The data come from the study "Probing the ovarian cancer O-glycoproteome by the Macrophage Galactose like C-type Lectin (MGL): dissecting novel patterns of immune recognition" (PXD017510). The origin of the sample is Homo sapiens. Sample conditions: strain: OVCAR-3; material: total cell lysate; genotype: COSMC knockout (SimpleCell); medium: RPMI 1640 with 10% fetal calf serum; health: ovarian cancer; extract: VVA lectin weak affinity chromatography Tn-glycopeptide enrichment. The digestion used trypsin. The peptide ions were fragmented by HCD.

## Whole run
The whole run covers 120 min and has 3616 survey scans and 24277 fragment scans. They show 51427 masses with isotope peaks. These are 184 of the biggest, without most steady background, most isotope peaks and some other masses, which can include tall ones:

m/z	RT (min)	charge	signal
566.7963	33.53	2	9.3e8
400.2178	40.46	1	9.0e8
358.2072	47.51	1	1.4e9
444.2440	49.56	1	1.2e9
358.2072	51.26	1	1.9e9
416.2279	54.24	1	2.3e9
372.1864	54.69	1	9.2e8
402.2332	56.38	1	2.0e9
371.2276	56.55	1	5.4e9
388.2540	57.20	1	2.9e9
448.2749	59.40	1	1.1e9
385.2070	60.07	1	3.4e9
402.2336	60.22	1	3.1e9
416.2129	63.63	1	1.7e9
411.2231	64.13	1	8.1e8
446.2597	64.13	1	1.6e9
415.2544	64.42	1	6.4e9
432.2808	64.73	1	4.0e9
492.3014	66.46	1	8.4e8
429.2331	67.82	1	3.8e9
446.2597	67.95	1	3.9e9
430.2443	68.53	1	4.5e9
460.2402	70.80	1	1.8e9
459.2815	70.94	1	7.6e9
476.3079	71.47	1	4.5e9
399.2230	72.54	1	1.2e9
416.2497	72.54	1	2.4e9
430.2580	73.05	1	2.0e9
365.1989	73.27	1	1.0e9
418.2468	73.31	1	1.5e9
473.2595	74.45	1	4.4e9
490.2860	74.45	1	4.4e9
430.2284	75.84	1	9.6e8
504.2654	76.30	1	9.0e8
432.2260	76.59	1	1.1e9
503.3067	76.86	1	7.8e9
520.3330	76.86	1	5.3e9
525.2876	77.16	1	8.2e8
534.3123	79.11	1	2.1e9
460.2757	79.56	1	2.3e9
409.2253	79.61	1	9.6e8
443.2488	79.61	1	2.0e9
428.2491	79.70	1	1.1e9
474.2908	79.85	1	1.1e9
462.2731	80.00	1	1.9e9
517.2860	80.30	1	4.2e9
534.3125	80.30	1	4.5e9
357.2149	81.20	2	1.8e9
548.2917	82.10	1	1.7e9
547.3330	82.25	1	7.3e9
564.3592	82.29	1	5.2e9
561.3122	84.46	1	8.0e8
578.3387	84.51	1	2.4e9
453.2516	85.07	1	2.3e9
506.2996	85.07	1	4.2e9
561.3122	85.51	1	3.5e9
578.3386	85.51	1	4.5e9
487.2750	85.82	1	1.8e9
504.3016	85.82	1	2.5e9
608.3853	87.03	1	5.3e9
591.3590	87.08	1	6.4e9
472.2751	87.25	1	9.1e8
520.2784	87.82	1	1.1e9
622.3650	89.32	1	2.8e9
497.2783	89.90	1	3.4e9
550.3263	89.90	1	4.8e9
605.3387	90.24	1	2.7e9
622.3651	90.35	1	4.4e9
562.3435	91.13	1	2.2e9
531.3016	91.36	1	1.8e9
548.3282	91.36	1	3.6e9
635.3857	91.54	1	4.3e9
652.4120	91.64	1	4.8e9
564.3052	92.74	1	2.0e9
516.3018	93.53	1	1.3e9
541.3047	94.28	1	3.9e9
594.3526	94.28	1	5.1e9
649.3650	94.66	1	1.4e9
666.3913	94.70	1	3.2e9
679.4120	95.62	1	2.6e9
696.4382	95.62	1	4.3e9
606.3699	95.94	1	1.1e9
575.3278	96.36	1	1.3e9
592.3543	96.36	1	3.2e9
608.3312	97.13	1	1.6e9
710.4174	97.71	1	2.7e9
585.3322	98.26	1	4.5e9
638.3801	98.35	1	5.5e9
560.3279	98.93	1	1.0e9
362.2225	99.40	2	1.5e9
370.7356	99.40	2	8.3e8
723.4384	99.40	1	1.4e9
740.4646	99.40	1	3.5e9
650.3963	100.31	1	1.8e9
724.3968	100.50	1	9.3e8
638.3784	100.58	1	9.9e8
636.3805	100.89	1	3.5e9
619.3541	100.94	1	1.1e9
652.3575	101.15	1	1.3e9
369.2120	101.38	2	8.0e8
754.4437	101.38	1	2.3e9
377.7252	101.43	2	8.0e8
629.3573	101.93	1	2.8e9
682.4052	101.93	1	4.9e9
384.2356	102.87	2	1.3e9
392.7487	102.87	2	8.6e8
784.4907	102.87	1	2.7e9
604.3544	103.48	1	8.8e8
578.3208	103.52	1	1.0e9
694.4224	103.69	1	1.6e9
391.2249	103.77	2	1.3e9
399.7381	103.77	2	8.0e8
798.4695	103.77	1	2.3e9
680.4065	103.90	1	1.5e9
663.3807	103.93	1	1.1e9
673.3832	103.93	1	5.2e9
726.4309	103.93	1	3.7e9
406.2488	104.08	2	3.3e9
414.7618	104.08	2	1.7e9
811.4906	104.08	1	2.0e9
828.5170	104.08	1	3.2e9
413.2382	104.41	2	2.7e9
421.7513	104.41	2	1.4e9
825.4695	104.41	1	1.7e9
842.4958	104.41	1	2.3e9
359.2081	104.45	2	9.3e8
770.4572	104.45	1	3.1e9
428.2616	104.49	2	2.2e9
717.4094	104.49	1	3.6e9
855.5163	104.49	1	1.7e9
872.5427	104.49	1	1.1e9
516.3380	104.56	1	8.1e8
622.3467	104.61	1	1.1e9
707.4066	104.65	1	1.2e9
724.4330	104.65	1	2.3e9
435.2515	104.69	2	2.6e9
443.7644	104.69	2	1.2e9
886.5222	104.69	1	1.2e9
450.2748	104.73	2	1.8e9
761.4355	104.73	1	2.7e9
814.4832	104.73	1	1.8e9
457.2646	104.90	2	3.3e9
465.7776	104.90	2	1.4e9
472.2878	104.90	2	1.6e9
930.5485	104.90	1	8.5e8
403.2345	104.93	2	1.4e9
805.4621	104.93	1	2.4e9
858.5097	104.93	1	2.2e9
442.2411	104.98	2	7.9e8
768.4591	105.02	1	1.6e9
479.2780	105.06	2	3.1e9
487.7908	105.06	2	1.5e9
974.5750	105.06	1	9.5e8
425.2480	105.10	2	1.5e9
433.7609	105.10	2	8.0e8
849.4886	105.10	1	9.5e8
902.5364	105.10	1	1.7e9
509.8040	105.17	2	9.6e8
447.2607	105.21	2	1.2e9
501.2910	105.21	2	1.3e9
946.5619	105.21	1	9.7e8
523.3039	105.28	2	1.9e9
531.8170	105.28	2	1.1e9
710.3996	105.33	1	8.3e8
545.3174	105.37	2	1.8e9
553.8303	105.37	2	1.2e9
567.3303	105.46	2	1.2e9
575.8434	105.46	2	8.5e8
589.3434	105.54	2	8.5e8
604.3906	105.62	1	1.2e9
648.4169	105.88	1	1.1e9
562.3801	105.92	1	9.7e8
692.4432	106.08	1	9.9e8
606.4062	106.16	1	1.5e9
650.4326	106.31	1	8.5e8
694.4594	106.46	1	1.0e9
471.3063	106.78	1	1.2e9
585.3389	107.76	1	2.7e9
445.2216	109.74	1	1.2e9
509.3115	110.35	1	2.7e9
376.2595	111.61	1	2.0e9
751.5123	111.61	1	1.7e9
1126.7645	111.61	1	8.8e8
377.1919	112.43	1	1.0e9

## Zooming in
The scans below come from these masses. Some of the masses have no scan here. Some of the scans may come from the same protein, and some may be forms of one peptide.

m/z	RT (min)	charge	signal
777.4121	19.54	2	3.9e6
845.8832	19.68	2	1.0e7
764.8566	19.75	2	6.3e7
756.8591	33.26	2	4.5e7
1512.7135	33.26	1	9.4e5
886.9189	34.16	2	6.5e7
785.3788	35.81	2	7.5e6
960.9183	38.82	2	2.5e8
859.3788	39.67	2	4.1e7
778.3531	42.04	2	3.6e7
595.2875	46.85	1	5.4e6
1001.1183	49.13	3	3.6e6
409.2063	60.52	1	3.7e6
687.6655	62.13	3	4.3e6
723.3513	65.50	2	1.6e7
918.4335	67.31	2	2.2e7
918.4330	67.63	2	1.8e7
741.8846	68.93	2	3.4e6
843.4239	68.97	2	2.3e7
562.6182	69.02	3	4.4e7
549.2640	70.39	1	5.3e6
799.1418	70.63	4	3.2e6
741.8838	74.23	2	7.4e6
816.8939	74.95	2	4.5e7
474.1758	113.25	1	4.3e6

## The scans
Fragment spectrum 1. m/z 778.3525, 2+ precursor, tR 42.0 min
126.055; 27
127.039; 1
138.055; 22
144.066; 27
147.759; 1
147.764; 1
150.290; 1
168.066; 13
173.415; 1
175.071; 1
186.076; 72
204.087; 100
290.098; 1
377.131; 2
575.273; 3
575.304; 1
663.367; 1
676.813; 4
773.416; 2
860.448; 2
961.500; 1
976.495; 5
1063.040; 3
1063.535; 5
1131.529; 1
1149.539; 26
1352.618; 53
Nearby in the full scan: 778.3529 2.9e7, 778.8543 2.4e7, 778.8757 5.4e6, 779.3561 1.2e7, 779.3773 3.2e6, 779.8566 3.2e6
First choice: no reliable match

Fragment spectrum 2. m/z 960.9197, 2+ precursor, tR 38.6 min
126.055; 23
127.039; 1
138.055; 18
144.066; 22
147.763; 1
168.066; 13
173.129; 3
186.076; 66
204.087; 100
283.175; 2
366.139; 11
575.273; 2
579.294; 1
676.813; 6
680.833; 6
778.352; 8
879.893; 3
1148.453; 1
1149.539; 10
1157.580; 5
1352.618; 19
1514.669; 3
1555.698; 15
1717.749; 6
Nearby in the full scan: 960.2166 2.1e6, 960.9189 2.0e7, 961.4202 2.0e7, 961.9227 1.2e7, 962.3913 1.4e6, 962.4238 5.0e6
First choice: unknown

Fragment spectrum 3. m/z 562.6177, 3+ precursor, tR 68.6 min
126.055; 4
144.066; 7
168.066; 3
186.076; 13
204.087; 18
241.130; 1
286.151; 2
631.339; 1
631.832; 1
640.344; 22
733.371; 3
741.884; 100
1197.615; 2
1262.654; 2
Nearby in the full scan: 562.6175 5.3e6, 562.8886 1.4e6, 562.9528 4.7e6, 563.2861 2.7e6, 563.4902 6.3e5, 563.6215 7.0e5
First choice: no confident match

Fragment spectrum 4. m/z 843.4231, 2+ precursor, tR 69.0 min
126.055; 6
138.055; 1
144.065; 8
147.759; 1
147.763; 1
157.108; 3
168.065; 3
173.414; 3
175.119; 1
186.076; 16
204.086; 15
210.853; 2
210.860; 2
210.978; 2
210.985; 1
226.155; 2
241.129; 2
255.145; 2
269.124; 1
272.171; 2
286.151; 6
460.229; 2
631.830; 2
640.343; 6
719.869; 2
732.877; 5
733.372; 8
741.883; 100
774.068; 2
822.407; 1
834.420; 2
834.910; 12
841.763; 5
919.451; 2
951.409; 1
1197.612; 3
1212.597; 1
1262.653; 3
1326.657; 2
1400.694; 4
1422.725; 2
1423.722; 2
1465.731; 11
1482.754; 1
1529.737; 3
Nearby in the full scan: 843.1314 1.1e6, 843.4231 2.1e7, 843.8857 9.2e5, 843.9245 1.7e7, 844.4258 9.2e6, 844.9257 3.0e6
First choice: REPT[HexNAc]YFLT[HexNAc]PR
Probability correct: 0.35
Assignments: y1 (175.119), y2 (272.171), y8 (1400.694), y9 (1529.737), b2 (286.151), y1-H2O (157.108), y2-NH3 (255.145), b2-NH3 (269.124), p-H2O++ (834.420), p-NH3++ (834.910)

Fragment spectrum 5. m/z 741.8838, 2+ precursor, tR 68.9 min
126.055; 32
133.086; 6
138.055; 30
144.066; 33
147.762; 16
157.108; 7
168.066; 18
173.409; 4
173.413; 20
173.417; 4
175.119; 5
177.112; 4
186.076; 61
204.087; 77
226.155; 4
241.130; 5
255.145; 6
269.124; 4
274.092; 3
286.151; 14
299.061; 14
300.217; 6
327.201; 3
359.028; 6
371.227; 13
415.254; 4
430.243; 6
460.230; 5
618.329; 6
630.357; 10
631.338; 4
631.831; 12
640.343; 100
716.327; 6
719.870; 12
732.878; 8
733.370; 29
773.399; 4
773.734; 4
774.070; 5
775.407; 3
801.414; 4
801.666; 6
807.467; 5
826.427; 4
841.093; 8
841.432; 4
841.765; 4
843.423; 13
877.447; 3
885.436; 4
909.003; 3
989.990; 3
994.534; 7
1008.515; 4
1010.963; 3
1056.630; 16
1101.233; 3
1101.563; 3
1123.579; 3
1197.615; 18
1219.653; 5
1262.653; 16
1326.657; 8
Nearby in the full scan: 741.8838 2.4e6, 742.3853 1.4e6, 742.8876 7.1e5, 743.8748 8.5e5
First choice: REPTYFLT[HexNAc]PR
Probability correct: 0.20
Next best: REPT[HexNAc]YFLTPR 0.15
The peaks do not settle the modification site.
Assignments (first sequence): y1 (175.119), y8 (1197.615), y9 (1326.657), b2 (286.151), y1-H2O (157.108), y2-NH3 (255.145), b2-NH3 (269.124), p-H2O++ (732.878), p-NH3++ (733.370)

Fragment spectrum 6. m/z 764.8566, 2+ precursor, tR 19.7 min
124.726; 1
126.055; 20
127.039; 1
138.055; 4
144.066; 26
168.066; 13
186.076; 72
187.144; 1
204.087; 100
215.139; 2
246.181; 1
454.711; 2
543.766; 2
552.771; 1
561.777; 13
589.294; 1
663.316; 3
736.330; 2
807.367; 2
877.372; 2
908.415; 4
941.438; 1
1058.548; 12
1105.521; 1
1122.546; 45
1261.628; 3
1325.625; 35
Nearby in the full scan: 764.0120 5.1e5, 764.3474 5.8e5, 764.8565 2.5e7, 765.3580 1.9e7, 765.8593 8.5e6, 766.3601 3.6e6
First choice: no confident match

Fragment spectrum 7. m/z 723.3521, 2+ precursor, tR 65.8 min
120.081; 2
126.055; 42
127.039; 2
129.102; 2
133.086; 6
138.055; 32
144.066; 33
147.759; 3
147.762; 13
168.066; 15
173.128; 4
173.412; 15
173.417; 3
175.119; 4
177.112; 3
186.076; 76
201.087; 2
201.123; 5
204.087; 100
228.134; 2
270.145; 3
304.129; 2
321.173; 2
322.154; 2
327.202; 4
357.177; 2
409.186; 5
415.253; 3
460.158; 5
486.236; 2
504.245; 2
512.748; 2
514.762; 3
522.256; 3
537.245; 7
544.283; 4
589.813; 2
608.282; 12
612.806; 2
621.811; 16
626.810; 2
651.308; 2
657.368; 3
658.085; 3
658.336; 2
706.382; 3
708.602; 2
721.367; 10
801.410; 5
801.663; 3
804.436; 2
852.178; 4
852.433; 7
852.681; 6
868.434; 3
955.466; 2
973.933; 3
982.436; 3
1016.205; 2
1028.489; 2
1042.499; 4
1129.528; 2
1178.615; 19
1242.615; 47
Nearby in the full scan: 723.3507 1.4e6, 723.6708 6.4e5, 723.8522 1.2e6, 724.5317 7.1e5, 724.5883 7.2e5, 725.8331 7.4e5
First choice: ISSSFLAQSM[Oxidation]R and O-linked sugar of composition HexNAc1 (+203.079 Da), position not fixed by the fragments
Probability correct: 0.90
Assignments: y1 (175.119), y2 (322.154), y3 (409.186), y4 (537.245), y5 (608.282), y6 (721.367), y7 (868.434), y8 (955.466), y9 (1042.499), y10 (1129.528), b2 (201.123), b5 (522.256), b7 (706.382), y5-CH4SO (544.283), y6-CH4SO (657.368), y7-CH4SO (804.436), y9-H2O++ (512.748), b3-H2O (270.145), b4-H2O (357.177), b5-H2O (504.245), a2 (173.128), HexNAc fragment (138.055), HexNAc fragment (144.066), HexNAc-2H2O (168.066), HexNAc-H2O (186.076), HexNAc (204.087), Y0++ (621.811), Y0 (1242.615), F immonium (120.081)

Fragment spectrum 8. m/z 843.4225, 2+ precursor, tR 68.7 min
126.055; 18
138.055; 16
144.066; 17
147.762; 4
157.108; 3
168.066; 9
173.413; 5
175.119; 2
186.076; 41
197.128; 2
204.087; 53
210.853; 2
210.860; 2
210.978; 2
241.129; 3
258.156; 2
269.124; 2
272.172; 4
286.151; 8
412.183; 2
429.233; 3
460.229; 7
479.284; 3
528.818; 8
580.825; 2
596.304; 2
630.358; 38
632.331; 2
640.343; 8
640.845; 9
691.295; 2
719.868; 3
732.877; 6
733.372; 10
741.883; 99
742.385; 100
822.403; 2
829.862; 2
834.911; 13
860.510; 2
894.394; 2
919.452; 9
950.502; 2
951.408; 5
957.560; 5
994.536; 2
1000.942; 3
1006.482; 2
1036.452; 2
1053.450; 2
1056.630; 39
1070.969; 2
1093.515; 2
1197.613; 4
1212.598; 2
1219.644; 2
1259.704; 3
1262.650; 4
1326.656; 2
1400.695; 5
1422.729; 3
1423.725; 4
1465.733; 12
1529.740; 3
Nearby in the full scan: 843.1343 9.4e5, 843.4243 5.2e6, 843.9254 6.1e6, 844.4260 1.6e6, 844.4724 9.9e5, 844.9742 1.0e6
First choice: REPT[HexNAc]YFLT[HexNAc]PR
Probability correct: 0.25
Assignments: y1 (175.119), y2 (272.172), y8 (1400.695), y9 (1529.740), b2 (286.151), y1-H2O (157.108), b2-NH3 (269.124), b7-NH3 (1093.515), a2 (258.156), p-NH3++ (834.911)

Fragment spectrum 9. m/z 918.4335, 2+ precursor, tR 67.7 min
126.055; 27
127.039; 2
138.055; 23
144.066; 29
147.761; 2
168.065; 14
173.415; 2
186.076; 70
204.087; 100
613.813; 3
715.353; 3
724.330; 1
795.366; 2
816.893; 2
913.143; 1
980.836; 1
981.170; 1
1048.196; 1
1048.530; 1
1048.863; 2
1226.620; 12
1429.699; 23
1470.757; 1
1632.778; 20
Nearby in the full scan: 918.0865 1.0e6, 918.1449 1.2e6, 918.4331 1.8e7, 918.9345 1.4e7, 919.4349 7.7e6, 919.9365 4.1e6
First choice: none found

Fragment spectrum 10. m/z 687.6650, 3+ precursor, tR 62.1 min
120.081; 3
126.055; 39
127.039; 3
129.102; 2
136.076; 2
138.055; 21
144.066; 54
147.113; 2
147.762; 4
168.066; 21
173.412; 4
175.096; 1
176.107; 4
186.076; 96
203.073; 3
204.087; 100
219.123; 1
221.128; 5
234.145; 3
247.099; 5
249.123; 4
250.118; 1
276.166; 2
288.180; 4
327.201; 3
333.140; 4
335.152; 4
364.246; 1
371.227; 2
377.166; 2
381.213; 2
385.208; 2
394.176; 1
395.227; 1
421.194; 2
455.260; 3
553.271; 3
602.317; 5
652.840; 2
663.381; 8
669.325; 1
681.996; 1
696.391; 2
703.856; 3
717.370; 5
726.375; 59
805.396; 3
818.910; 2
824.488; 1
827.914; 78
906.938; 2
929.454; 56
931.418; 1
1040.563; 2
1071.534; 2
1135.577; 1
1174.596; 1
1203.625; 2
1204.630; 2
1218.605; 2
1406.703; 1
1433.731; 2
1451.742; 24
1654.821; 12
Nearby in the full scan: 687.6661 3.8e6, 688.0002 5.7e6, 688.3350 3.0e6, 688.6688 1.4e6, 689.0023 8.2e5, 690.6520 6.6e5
First choice: FTYSEKTTLFSK with O-linked sugar of composition HexNAc3 (+609.238 Da); the site is not settled
Probability correct: 0.90
Assignments: y1 (147.113), y2 (234.145), y3 (381.213), y6 (696.391), y7 (824.488), y9 (1040.563), y10 (1203.625), y10++ (602.317), y11++ (652.840), b2 (249.123), b9 (1071.534), b10 (1218.605), y1-H2O (129.102), b3-H2O (394.176), a2 (221.128), HexNAc fragment (138.055), HexNAc fragment (144.066), HexNAc-2H2O (168.066), HexNAc-H2O (186.076), HexNAc (204.087), Y0++ (726.375), Y1++ (827.914), Y0 (1451.742), Y1 (1654.821), F immonium (120.081), Y immonium (136.076), y10 M+1 (1204.630)

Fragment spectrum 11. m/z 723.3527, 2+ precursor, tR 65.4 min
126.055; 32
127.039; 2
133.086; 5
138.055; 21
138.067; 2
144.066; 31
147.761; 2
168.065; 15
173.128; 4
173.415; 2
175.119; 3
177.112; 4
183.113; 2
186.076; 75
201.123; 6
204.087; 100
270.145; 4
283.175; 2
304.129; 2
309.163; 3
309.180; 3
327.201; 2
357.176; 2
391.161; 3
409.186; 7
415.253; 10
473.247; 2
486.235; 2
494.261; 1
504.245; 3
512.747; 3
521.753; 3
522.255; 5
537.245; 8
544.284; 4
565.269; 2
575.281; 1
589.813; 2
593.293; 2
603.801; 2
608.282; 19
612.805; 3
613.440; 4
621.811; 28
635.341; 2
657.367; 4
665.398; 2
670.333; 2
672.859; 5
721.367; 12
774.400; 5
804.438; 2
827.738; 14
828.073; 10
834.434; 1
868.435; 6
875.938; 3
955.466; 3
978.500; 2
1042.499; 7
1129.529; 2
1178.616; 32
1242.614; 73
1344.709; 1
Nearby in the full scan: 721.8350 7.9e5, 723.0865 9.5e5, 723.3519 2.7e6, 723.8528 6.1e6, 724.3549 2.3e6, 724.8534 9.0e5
First choice: ISSSFLAQSM[Oxidation]R with O-linked sugar of composition HexNAc1 (+203.079 Da) (unlocalised)
Probability correct: 0.90
Assignments: y1 (175.119), y3 (409.186), y4 (537.245), y5 (608.282), y6 (721.367), y7 (868.435), y8 (955.466), y9 (1042.499), y9++ (521.753), y10 (1129.529), y10++ (565.269), b2 (201.123), b5 (522.255), b6 (635.341), b8 (834.434), y4-CH4SO (473.247), y5-CH4SO (544.284), y6-CH4SO (657.367), y7-CH4SO (804.438), y9-CH4SO (978.500), y9-H2O++ (512.747), b2-H2O (183.113), b3-H2O (270.145), b4-H2O (357.176), b5-H2O (504.245), a2 (173.128), a5 (494.261), HexNAc fragment (138.055), HexNAc fragment (144.066), HexNAc-2H2O (168.065), HexNAc-H2O (186.076), HexNAc (204.087), Y0++ (621.811), Y0 (1242.614)

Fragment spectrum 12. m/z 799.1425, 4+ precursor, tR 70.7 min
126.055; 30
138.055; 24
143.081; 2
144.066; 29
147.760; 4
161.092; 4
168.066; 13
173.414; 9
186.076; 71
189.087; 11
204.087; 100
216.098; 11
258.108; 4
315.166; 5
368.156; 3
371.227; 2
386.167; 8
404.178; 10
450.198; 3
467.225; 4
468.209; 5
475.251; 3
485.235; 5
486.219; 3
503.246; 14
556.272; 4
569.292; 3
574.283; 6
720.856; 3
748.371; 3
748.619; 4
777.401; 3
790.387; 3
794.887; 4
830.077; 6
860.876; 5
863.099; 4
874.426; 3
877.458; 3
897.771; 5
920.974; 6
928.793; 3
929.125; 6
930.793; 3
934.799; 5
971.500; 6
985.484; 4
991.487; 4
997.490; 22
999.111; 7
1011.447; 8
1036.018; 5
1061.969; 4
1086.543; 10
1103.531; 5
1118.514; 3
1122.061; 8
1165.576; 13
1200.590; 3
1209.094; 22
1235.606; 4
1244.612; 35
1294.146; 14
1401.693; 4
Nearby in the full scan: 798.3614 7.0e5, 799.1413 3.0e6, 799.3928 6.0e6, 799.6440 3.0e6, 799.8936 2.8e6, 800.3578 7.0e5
First choice: STSQVASSATETSTVITHVSSGDATTHVTK and O-linked sugar of composition HexNAc1 (+203.079 Da), position not fixed by the fragments
Probability correct: 0.90
Assignments: y11 (1103.531), y14++ (720.856), y15++ (777.401), y17++ (877.458), y18++ (920.974), y19++ (971.500), y20++ (1036.018), y21++ (1086.543), y22++ (1122.061), y22+++ (748.371), y23++ (1165.576), y24++ (1209.094), y25++ (1244.612), y25+++ (830.077), y26++ (1294.146), y26+++ (863.099), y28++ (1401.693), y28+++ (934.799), b2 (189.087), b4 (404.178), b5 (503.246), b6 (574.283), y24-NH3++ (1200.590), y25-H2O++ (1235.606), b3-H2O (258.108), b4-H2O (386.167), b5-H2O (485.235), b5-NH3 (486.219), b6-H2O (556.272), a2 (161.092), a5 (475.251), HexNAc fragment (138.055), HexNAc fragment (144.066), HexNAc-2H2O (168.066), HexNAc-H2O (186.076), HexNAc (204.087), Y0+++ (997.490), int. SQ (216.098), int. SQV (315.166)

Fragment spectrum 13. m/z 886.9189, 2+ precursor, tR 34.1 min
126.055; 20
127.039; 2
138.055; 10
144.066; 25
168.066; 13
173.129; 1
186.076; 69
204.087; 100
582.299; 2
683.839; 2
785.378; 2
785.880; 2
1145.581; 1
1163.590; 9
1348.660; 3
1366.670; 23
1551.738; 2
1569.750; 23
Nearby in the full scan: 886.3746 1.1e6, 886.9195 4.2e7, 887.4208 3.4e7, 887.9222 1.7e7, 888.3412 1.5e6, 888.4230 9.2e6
First choice: unassigned

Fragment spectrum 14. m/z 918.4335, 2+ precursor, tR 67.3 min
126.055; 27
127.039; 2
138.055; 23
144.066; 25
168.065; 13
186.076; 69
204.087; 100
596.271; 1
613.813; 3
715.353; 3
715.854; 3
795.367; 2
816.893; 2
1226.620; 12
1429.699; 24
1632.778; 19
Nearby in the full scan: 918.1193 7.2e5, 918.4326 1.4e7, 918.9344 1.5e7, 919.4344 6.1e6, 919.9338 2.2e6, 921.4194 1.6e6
First choice: not identified

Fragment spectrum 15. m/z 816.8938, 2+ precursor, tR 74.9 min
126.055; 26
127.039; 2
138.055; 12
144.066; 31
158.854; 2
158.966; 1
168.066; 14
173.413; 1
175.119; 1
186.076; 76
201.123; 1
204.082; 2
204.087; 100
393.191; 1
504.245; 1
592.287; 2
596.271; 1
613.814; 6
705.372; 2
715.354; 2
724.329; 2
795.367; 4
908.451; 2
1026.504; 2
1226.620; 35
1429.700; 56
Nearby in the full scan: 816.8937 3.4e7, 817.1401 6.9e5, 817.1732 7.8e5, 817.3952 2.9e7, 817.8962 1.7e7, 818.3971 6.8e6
First choice: ISSSFLAQSMR, carrying O-linked sugar of composition HexNAc2 (+406.159 Da) at an undetermined site
Probability correct: 0.90
Assignments: y1 (175.119), y3 (393.191), y5 (592.287), y6 (705.372), y9 (1026.504), b2 (201.123), b5-H2O (504.245), HexNAc fragment (138.055), HexNAc fragment (144.066), HexNAc-2H2O (168.066), HexNAc-H2O (186.076), HexNAc (204.087), Y0++ (613.814), Y1++ (715.354), Y0 (1226.620), Y1 (1429.700)

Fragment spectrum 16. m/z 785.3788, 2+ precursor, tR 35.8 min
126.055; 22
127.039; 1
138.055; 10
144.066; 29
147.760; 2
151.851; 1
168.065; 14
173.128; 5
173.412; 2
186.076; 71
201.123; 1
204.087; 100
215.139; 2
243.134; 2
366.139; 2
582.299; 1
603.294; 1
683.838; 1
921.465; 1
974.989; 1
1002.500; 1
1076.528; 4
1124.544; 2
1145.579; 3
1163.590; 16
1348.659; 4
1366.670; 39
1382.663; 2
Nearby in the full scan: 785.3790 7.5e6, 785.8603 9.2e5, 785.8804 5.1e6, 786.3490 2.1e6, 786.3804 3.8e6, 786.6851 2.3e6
First choice: no reliable match

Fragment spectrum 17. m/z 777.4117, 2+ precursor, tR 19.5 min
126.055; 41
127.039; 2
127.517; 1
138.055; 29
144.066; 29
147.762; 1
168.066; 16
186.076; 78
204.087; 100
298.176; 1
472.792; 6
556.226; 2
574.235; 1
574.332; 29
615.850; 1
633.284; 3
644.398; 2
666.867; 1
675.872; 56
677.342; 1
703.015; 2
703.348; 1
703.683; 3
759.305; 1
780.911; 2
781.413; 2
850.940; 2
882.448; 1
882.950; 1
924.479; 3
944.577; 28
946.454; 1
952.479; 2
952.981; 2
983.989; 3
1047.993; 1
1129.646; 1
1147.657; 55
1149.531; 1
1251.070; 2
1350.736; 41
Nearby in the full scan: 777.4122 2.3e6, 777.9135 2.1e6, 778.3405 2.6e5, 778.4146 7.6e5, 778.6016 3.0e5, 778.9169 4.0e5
First choice: no reliable match

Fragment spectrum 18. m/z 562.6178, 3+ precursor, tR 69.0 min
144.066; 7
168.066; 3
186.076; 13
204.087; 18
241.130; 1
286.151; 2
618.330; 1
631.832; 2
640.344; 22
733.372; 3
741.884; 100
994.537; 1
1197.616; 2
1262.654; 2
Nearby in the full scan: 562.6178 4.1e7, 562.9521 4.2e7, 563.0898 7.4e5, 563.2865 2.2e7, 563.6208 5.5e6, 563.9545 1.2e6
First choice: not identified

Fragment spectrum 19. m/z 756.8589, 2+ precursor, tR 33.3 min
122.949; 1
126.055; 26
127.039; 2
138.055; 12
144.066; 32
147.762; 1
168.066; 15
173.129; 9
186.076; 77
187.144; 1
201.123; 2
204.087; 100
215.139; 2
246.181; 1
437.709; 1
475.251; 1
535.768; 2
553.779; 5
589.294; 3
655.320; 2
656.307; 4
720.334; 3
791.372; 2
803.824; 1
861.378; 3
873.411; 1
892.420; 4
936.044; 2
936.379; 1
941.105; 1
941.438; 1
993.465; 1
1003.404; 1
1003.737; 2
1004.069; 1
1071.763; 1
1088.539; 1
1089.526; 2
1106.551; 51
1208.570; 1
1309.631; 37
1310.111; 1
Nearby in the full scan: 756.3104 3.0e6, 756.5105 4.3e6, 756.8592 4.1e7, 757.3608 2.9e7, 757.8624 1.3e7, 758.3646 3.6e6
First choice: ITTAMNNDVK plus O-linked sugar of composition HexNAc2 (+406.159 Da), site not determined
Probability correct: 0.90
Assignments: y2 (246.181), y4 (475.251), y5 (589.294), y6 (720.334), y7 (791.372), y8 (892.420), y9 (993.465), b2 (215.139), b8 (861.378), y8-H2O++ (437.709), a2 (187.144), HexNAc fragment (138.055), HexNAc fragment (144.066), HexNAc-2H2O (168.066), HexNAc-H2O (186.076), HexNAc (204.087), Y0++ (553.779), Y1++ (655.320), Y0 (1106.551), Y1 (1309.631)

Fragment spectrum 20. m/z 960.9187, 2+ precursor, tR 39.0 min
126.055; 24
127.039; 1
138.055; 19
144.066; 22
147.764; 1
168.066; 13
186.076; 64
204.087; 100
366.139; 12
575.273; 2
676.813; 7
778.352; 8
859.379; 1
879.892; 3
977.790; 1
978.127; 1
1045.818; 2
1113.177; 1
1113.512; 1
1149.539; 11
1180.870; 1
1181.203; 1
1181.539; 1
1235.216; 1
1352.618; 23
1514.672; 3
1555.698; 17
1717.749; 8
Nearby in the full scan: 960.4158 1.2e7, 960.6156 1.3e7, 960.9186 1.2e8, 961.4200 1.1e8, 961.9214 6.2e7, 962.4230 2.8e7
First choice: not identified

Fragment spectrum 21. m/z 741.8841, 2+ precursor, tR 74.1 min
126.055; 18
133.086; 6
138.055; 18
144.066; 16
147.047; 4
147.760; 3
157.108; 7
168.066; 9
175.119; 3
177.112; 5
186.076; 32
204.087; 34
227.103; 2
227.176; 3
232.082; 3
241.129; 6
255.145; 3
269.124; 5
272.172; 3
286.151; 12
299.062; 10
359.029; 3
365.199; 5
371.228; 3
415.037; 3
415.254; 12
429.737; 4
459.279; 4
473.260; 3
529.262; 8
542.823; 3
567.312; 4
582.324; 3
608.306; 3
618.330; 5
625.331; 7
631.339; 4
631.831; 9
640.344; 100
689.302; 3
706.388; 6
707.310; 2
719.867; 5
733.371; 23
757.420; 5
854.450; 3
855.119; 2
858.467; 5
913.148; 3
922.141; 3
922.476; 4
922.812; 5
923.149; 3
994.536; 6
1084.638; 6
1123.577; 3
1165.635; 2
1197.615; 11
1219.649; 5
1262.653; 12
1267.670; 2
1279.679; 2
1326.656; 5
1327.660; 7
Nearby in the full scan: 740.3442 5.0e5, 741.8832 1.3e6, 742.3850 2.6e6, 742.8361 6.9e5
First choice: REPTYFLT[HexNAc]PR
Probability correct: 0.20
Next best: REPT[HexNAc]YFLTPR 0.15
The peaks do not settle the modification site.
Assignments (first sequence): y1 (175.119), y2 (272.172), y8 (1197.615), y9 (1326.656), b2 (286.151), y1-H2O (157.108), y2-NH3 (255.145), b2-NH3 (269.124), p-NH3++ (733.371), y9 M+1 (1327.660)

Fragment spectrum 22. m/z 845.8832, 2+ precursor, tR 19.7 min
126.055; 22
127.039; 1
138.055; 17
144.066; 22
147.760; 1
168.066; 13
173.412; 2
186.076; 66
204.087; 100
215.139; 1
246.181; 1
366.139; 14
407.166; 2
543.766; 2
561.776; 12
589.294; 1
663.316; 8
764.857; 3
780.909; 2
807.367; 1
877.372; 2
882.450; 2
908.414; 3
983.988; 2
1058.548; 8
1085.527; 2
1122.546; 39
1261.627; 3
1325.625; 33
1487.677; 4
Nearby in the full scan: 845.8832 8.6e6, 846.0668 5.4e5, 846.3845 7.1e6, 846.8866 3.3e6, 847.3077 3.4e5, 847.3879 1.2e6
First choice: ITTAM[Oxidation]NNDVK with O-linked sugar of composition HexNAc2Hex1 (+568.212 Da); the site is not settled
Probability correct: 0.90
Assignments: y2 (246.181), y5 (589.294), y7 (807.367), y8 (908.414), b2 (215.139), b8 (877.372), HexNAc fragment (138.055), HexNAc fragment (144.066), HexNAc-2H2O (168.066), HexNAc-H2O (186.076), HexNAc (204.087), HexHexNAc (366.139), Y0++ (561.776), Y1++ (663.316), Y0 (1122.546), Y1 (1325.625)

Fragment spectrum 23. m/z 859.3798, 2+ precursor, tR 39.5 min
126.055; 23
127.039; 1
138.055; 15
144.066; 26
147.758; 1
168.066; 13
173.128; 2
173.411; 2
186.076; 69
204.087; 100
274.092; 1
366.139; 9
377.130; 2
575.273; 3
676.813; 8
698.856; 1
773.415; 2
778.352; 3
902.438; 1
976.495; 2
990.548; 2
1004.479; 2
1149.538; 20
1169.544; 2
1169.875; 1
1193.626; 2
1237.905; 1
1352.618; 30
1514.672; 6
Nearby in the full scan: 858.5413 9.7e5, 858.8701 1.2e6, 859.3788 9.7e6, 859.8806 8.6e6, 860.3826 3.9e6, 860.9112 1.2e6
First choice: unidentified

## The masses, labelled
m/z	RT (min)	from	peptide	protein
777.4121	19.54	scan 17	not assigned	-
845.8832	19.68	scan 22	ITTAM[Oxidation]NNDVK with O-linked sugar of composition HexNAc2Hex1 (+568.212 Da) (unlocalised)	MUC16
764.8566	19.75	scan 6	not assigned	-
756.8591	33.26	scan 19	ITTAMNNDVK + O-linked sugar of composition HexNAc2 (+406.159 Da) (site open)	MUC16
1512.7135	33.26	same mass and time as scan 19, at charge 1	ITTAMNNDVK with O-linked sugar of composition HexNAc2 (+406.159 Da) (unlocalised)	MUC16
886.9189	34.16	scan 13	not assigned	-
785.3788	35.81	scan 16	not assigned	-
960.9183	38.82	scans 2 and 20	not assigned	-
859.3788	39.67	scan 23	not assigned	-
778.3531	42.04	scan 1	not assigned	-
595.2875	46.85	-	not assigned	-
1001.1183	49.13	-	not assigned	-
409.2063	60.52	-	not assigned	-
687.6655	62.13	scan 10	FTYSEKTTLFSK with O-linked sugar of composition HexNAc3 (+609.238 Da) (unlocalised)	MUC16
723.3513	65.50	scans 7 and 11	ISSSFLAQSM[Oxidation]R with O-linked sugar of composition HexNAc1 (+203.079 Da); the site is not settled	MUC16
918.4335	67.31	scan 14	not assigned	-
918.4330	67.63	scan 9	not assigned	-
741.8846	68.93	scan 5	REPTYFLT[HexNAc]PR (only a guess)	MUC16, if the peptide is right
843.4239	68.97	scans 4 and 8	REPT[HexNAc]YFLT[HexNAc]PR (only a guess)	MUC16, if the peptide is right
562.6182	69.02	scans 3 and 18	not assigned	-
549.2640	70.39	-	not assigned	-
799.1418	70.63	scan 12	STSQVASSATETSTVITHVSSGDATTHVTK and O-linked sugar of composition HexNAc1 (+203.079 Da), position not fixed by the fragments	MUC16
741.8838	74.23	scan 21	REPTYFLT[HexNAc]PR (only a guess)	MUC16, if the peptide is right
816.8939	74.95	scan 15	ISSSFLAQSMR plus O-linked sugar of composition HexNAc2 (+406.159 Da), site not determined	MUC16
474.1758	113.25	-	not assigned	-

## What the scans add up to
- Scans 7, 10, 11, 12, 15, 19 and 22: 4 peptides of Mucin-16 (MUC16, Q8WXI7). These scans cover residues 4057-4067, 4129-4140, 4313-4342 and 4720-4729 of its 14507 residues. Scans 4, 5, 8 and 21 may belong here too.